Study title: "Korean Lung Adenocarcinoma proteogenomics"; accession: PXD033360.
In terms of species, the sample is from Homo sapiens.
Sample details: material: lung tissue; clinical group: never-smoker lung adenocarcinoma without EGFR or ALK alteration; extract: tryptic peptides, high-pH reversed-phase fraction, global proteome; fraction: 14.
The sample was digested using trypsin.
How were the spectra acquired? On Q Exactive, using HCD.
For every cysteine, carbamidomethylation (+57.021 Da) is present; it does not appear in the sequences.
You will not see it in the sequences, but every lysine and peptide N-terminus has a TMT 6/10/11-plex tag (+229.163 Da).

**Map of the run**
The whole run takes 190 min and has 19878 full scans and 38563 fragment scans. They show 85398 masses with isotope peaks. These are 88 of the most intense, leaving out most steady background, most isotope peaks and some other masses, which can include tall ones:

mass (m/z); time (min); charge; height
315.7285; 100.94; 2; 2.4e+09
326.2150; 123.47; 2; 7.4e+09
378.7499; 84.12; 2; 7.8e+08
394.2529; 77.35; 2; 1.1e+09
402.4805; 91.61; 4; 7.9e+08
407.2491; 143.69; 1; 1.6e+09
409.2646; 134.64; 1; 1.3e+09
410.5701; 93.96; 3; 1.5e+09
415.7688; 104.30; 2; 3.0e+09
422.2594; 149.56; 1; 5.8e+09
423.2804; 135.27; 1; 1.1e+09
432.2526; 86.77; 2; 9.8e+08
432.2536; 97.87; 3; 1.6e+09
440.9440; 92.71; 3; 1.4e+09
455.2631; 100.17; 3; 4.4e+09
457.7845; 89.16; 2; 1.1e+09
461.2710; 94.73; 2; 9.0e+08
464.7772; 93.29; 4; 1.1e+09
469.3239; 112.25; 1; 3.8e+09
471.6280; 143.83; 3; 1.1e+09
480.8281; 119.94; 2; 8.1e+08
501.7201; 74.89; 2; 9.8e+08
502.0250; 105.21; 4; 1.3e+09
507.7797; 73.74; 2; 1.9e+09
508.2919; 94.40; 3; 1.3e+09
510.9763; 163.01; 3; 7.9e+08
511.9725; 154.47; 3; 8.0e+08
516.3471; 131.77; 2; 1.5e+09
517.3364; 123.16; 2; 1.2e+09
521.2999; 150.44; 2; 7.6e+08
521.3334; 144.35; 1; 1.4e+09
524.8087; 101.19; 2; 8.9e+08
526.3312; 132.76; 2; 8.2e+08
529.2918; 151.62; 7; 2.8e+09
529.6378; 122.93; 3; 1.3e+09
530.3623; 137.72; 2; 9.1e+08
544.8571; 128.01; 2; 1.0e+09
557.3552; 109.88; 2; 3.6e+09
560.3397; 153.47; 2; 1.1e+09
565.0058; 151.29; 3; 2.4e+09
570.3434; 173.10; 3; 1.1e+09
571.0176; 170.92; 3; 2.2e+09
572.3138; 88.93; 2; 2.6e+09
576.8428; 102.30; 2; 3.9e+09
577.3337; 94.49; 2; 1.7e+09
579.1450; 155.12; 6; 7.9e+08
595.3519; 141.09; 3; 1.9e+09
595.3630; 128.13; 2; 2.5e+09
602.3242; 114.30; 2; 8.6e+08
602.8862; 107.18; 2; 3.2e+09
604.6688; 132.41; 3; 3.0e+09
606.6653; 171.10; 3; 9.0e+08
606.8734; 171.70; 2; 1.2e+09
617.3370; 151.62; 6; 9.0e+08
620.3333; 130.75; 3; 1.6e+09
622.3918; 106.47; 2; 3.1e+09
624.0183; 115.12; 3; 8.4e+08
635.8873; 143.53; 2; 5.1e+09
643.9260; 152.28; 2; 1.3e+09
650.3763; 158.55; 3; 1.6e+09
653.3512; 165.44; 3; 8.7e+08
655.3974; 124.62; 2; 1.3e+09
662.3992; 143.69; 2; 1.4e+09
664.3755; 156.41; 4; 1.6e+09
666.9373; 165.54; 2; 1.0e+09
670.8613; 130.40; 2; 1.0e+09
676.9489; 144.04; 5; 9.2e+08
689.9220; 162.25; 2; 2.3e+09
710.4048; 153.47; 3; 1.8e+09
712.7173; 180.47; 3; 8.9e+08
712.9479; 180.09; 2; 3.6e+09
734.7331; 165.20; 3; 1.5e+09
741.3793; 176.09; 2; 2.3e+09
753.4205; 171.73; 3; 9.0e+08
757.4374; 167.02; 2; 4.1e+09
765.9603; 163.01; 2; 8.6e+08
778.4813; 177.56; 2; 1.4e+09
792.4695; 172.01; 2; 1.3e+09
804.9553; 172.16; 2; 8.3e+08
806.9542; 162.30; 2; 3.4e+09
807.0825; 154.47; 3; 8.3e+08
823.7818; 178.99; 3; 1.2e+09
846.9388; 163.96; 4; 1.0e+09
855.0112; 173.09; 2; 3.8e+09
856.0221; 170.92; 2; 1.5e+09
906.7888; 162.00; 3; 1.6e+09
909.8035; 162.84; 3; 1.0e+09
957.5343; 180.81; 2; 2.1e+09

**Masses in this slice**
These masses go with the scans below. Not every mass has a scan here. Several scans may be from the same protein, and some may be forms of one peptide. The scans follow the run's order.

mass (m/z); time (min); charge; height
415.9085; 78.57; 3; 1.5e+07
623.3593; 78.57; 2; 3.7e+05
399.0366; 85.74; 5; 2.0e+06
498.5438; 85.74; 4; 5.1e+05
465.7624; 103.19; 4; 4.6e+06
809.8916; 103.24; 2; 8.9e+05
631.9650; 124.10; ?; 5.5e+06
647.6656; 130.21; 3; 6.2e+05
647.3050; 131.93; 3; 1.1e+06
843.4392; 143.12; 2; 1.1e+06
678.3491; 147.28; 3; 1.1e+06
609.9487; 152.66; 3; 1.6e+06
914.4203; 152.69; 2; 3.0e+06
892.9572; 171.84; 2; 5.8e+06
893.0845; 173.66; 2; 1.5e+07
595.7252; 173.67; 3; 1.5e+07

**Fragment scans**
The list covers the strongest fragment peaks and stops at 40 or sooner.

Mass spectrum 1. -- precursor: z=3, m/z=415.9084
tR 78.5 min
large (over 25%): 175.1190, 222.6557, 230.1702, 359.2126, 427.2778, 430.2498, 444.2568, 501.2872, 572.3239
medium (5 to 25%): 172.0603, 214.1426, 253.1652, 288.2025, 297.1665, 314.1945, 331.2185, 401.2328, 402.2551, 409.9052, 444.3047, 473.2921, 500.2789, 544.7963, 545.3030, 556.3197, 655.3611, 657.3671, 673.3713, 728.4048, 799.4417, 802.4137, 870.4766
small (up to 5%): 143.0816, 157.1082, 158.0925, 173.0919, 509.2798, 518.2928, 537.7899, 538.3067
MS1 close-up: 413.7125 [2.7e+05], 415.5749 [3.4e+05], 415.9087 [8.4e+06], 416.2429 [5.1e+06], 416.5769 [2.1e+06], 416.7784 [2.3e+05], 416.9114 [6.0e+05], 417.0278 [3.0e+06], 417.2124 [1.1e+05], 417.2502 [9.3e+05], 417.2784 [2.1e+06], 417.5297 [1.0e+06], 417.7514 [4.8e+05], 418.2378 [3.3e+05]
Best candidate: EAAATEIRR - high
From: C-terminal-binding protein 2 (CTBP2, P56545)
Ion assignments: 143.0816: AA internal, 157.1082: y1-H2O, 158.0925: y1-NH3, 173.0919: AT internal, 175.1190: y1, 214.1426: y3-NH3^2, 222.6557: y3^2, 230.1702: whole tag, 314.1945: y2-NH3, 331.2185: y2, 359.2126: b1, 402.2551: a2, 409.9052: p-H2O^3, 427.2778: y3-NH3, 430.2498: b2, 444.2568: y8^2, 444.3047: y3, 473.2921: a3, 500.2789: TEIR internal, 501.2872: b3, 556.3197: y4-NH3, 572.3239: b4, 655.3611: b5-H2O, 657.3671: y5-NH3, 673.3713: b5, 728.4048: y6-NH3, 799.4417: y7-NH3, 802.4137: b6, 870.4766: y8-NH3

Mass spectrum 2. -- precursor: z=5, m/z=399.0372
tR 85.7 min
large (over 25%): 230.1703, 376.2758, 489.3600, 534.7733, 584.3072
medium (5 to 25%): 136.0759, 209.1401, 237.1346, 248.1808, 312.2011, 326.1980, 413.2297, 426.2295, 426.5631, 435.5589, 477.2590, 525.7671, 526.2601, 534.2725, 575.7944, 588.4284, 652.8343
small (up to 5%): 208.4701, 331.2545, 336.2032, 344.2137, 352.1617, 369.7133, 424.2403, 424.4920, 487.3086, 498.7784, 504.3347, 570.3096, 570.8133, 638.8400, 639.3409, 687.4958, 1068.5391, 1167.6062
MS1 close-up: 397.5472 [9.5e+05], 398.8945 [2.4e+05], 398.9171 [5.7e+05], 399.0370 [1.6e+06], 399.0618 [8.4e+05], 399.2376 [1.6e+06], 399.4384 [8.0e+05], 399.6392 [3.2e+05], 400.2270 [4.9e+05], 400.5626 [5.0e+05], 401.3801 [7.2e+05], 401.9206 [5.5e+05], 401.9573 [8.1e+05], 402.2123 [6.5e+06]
Best candidate: RQHSSQDVHVVLK - high
From: NSFL1 cofactor p47 (NSFL1C, Q9UNZ2)
Ion assignments: 209.1401: VH-CO internal, 230.1703: whole tag, 237.1346: VH internal, 326.1980: b3^2, 336.2032: VHV internal, 352.1617: DVH internal, 369.7133: b4^2, 376.2758: y1, 413.2297: b5^2, 435.5589: b9^3, 477.2590: b6^2, 489.3600: y2, 525.7671: b7-H2O^2, 526.2601: b7-NH3^2, 534.7733: b7^2, 575.7944: b8-NH3^2, 584.3072: b8^2, 588.4284: y3, 652.8343: b9^2, 687.4958: y4, 1068.5391: b7, 1167.6062: b8

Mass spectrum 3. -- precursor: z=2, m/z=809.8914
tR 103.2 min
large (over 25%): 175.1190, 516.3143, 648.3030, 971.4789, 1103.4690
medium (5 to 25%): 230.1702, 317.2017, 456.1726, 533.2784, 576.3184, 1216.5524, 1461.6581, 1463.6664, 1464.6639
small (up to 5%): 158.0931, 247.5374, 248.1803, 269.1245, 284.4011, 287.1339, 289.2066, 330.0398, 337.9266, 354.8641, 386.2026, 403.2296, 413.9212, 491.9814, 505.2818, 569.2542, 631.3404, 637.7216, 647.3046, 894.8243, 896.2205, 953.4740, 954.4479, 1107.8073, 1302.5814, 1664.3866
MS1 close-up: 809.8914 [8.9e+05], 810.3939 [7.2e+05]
Best candidate: SSEDPNEDIVER - high
From: Immunoglobulin J chain (JCHAIN, P01591)
Ion assignments: 158.0931: y1-NH3, 175.1190: y1, 230.1702: whole tag, 287.1339: y2-NH3, 289.2066: a1, 317.2017: b1, 386.2026: y3-NH3, 403.2296: y3, 456.1726: EDPN internal, 505.2818: a3, 516.3143: y4, 533.2784: b3, 569.2542: PNEDI internal, 631.3404: y5, 648.3030: b4, 953.4740: y8-H2O, 954.4479: y8-NH3, 971.4789: y8, 1103.4690: b8, 1216.5524: b9, 1302.5814: y11

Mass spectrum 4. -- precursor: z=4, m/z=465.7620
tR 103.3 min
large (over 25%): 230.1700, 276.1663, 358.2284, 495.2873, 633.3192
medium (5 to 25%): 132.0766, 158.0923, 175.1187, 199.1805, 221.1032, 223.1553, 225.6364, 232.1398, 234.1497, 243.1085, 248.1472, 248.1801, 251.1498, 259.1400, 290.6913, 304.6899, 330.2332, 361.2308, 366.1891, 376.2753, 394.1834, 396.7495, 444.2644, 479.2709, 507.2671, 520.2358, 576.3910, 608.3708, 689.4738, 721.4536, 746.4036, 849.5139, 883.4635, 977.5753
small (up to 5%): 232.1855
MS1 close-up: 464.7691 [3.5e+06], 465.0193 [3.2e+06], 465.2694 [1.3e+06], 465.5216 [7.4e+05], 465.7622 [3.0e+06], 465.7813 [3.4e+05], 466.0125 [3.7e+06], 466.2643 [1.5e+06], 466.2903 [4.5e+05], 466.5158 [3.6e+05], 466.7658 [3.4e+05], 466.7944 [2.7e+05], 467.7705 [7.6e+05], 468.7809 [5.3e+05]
Best candidate: QHIIAGQHILEDTR - high
From: Stabilin-1 (STAB1, Q9NY15)
Ion assignments: 158.0923: y1-NH3, 175.1187: y1, 223.1553: HI-CO internal, 230.1700: whole tag, 248.1472: b2^2, 251.1498: HI internal, 259.1400: y2-NH3, 276.1663: y2, 304.6899: b3^2, 330.2332: a1, 358.2284: b1, 361.2308: b4^2, 394.1834: AGQH internal, 396.7495: b5^2, 495.2873: b2, 520.2358: y4, 608.3708: b3, 633.3192: y5, 721.4536: b4, 746.4036: y6, 849.5139: b6, 883.4635: y7, 977.5753: b7

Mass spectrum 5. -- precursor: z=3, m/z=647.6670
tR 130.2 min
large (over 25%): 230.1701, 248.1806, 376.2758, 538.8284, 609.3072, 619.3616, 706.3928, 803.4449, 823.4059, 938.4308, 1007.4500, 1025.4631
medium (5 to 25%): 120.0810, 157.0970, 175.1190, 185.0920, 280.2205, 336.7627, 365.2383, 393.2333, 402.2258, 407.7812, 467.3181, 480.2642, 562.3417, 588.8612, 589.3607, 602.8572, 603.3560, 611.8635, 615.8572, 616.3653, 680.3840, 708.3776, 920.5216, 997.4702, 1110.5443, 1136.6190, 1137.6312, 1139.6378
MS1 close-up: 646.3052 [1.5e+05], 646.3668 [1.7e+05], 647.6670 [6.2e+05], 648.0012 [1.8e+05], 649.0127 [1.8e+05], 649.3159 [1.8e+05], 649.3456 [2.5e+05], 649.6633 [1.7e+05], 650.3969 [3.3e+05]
Best candidate: YSEVDDSLPSGGEK - high
From: CTD small phosphatase-like protein 2 (CTDSPL2, Q05D32)
Ion assignments: 157.0970: PS-CO internal, 185.0920: PS internal, 230.1701: whole tag, 365.2383: a1, 376.2758: y1, 393.2333: b1, 402.2258: y6^2, 480.2642: b2, 562.3417: y3, 609.3072: b3, 619.3616: y4, 680.3840: a4, 706.3928: y5, 708.3776: b4, 803.4449: y6, 823.4059: b5, 938.4308: b6, 997.4702: a7, 1007.4500: b7-H2O, 1025.4631: b7

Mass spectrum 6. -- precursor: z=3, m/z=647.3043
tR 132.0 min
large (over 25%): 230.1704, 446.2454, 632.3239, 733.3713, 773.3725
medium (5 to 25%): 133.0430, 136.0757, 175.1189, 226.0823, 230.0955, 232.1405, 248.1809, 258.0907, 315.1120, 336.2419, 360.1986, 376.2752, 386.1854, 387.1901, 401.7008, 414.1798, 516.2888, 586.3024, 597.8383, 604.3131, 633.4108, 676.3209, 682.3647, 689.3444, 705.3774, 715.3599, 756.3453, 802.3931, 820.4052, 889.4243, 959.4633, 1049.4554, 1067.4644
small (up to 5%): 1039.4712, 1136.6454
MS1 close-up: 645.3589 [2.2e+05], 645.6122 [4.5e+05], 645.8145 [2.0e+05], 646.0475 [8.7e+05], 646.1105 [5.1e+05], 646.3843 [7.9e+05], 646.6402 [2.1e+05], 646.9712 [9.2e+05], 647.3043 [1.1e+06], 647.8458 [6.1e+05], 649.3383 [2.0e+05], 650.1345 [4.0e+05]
Best candidate: TDWTSCSVPCGVGQR with an M+1 precursor - high
From: Thrombospondin type-1 domain-containing protein 4 (THSD4, Q6ZMP0)
Ion assignments: 133.0430: immonium C(cam), 175.1189: y1, 230.0955: PC-CO internal, 230.1704: whole tag, 258.0907: PC internal, 315.1120: PCG internal, 360.1986: y3, 387.1901: y7^2, 414.1798: VPCG internal, 446.2454: b2, 516.2888: y5, 632.3239: b3, 676.3209: y6, 705.3774: a4, 715.3599: b4-H2O, 733.3713: b4, 756.3453: y7-NH3, 773.3725: y7, 802.3931: b5-H2O, 820.4052: b5, 1039.4712: a7, 1049.4554: b7-H2O, 1067.4644: b7

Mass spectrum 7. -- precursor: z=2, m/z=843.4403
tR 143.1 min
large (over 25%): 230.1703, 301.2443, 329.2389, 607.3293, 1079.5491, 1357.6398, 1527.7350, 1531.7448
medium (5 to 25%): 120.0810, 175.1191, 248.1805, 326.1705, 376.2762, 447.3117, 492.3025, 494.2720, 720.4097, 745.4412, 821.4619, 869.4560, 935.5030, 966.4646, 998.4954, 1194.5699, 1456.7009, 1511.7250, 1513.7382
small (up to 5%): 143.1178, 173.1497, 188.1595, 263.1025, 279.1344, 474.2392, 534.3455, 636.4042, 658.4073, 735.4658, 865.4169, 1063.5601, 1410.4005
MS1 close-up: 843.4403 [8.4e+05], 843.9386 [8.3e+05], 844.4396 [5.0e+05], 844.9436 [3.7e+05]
Best candidate: VYDITNQETFAR - high
From: Ras-related protein Rab-5B (RAB5B, P61020)
Ion assignments: 120.0810: immonium F, 175.1191: y1, 230.1703: whole tag, 301.2443: a1, 329.2389: b1, 492.3025: b2, 494.2720: y4, 607.3293: b3, 720.4097: b4, 821.4619: b5, 865.4169: y7, 935.5030: b6, 966.4646: y8, 1063.5601: b7, 1079.5491: y9, 1194.5699: y10, 1357.6398: y11

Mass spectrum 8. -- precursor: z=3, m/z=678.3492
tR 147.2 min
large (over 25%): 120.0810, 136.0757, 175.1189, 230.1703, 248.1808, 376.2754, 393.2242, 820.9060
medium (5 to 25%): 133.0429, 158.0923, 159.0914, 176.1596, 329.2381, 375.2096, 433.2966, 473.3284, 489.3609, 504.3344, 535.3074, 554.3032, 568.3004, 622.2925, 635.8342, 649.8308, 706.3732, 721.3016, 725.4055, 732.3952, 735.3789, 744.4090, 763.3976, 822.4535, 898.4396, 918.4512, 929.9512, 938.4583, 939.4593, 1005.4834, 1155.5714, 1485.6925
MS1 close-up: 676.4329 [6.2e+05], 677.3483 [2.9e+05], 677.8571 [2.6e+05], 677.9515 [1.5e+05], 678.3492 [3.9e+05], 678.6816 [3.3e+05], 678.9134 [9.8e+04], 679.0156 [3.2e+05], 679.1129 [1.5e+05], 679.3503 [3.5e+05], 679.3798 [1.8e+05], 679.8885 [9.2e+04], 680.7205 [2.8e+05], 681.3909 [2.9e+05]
Best candidate: FSEREGSIYLNDFAR - high
From: Stabilin-1 (STAB1, Q9NY15)
Ion assignments: 120.0810: immonium F, 136.0757: immonium Y, 158.0923: y1-NH3, 175.1189: y1, 230.1703: whole tag, 375.2096: b4^2, 393.2242: y3, 568.3004: b8^2, 622.2925: y5, 649.8308: b9^2, 706.3732: b10^2, 732.3952: b4-NH3, 735.3789: y6, 763.3976: b11^2, 820.9060: b12^2, 898.4396: y7, 918.4512: b6-NH3, 929.9512: b14^2, 1005.4834: b7-NH3, 1155.5714: y10

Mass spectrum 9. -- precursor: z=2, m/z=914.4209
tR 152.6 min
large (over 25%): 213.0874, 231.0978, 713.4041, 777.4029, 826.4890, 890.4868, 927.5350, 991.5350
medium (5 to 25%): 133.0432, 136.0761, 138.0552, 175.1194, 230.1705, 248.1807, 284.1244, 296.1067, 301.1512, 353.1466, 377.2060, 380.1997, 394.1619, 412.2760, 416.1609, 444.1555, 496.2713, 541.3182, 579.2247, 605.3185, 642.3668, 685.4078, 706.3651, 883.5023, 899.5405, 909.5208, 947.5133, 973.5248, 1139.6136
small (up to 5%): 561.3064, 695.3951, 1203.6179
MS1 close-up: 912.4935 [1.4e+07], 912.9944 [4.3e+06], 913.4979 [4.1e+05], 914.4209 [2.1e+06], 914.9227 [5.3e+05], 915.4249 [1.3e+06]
Best candidate: M(+15.99)VETALTPDACYPD - high
From: Immunoglobulin J chain (JCHAIN, P01591)
Ion assignments: 133.0432: immonium C(cam), 136.0761: immonium Y, 213.0874: y2-H2O, 230.1705: whole tag, 231.0978: y2, 284.1244: PDA internal, 377.2060: b1, 394.1619: y3, 412.2760: b2-CH4SO, 444.1555: PDAC internal, 541.3182: b3-CH4SO, 605.3185: b3, 642.3668: b4-CH4SO, 706.3651: b4, 713.4041: b5-CH4SO, 777.4029: b5, 826.4890: b6-CH4SO, 890.4868: b6, 927.5350: b7-CH4SO, 973.5248: b7-H2O, 991.5350: b7, 1139.6136: b9-CH4SO, 1203.6179: b9

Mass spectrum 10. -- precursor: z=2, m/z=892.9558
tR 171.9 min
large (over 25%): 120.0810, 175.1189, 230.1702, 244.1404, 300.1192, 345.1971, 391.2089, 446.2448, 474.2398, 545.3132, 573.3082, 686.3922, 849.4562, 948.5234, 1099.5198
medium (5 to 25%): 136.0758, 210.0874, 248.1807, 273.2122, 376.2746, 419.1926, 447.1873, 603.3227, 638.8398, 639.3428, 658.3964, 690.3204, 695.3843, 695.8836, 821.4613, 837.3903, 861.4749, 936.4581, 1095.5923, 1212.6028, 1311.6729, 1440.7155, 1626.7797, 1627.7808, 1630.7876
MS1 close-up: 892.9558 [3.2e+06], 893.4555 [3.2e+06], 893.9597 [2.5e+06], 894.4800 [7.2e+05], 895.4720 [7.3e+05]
Best candidate: DEVLEHELMVADR - fairly high
From: Microspherule protein 1 (MCRS1, Q96EZ8)
Ion assignments: 175.1189: y1, 230.1702: whole tag, 345.1971: b1, 446.2448: a2, 474.2398: b2, 545.3132: a3, 573.3082: b3, 658.3964: a4, 686.3922: b4, 1099.5198: y9, 1212.6028: y10, 1311.6729: y11, 1440.7155: y12

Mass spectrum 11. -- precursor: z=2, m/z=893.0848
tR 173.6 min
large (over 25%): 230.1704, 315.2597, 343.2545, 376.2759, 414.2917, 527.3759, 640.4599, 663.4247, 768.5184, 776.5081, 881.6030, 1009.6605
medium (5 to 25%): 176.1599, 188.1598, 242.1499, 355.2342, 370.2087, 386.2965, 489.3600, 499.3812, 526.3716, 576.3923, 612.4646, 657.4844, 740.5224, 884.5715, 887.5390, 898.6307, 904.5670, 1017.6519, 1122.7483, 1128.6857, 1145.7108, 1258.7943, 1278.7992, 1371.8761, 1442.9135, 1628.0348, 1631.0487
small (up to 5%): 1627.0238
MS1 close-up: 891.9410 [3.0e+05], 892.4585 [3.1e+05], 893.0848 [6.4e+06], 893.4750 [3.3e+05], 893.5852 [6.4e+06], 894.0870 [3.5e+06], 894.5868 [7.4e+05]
Best candidate: LALIQLQISSIK - high
From: Omega-amidase NIT2 (NIT2, Q9NQR4)
Ion assignments: 230.1704: whole tag, 242.1499: IQ internal, 315.2597: a1, 343.2545: b1, 355.2342: LIQ internal, 370.2087: QLQ internal, 376.2759: y1, 386.2965: a2, 414.2917: b2, 489.3600: y2, 499.3812: a3, 527.3759: b3, 576.3923: y3, 612.4646: a4, 640.4599: b4, 663.4247: y4, 740.5224: a5, 768.5184: b5, 776.5081: y5, 881.6030: b6, 884.5715: p-NH3^2, 887.5390: y6-NH3, 904.5670: y6, 1009.6605: b7, 1017.6519: y7, 1122.7483: b8, 1128.6857: y8-NH3, 1145.7108: y8, 1258.7943: y9, 1278.7992: b10-H2O, 1371.8761: y10, 1442.9135: y11

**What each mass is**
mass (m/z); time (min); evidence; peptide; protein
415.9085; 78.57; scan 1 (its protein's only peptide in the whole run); EAAATEIRR; CTBP2 (rests on one peptide)
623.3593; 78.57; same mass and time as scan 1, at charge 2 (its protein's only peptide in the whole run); EAAATEIRR; CTBP2 (rests on one peptide)
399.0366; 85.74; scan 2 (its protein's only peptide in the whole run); RQHSSQDVHVVLK; NSFL1C (rests on one peptide)
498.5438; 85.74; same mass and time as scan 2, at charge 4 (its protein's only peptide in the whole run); RQHSSQDVHVVLK; NSFL1C (rests on one peptide)
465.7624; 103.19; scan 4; QHIIAGQHILEDTR; STAB1
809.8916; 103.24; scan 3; SSEDPNEDIVER; JCHAIN
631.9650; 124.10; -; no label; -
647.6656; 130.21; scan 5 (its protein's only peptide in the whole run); YSEVDDSLPSGGEK; CTDSPL2 (rests on one peptide)
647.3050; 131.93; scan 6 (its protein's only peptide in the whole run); TDWTSCSVPCGVGQR with an M+1 precursor; THSD4 (rests on one peptide)
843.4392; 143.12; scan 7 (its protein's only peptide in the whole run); VYDITNQETFAR; RAB5B (rests on one peptide)
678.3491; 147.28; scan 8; FSEREGSIYLNDFAR; STAB1
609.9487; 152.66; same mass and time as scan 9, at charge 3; M(+15.99)VETALTPDACYPD; JCHAIN
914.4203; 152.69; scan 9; M(+15.99)VETALTPDACYPD; JCHAIN
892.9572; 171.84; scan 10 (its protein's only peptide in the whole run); DEVLEHELMVADR; MCRS1 (rests on one peptide)
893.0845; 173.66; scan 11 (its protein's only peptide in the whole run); LALIQLQISSIK; NIT2 (rests on one peptide)
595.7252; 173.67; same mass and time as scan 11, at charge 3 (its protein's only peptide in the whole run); LALIQLQISSIK; NIT2 (rests on one peptide)

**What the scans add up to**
- Scans 3 and 9: 2 peptides of Immunoglobulin J chain (JCHAIN, P01591). These scans cover residues 47-58 and 146-159 of its 159 residues.
- Scans 4 and 8: 2 peptides of Stabilin-1 (STAB1, Q9NY15). These scans cover residues 423-436 and 1674-1688 of its 2570 residues.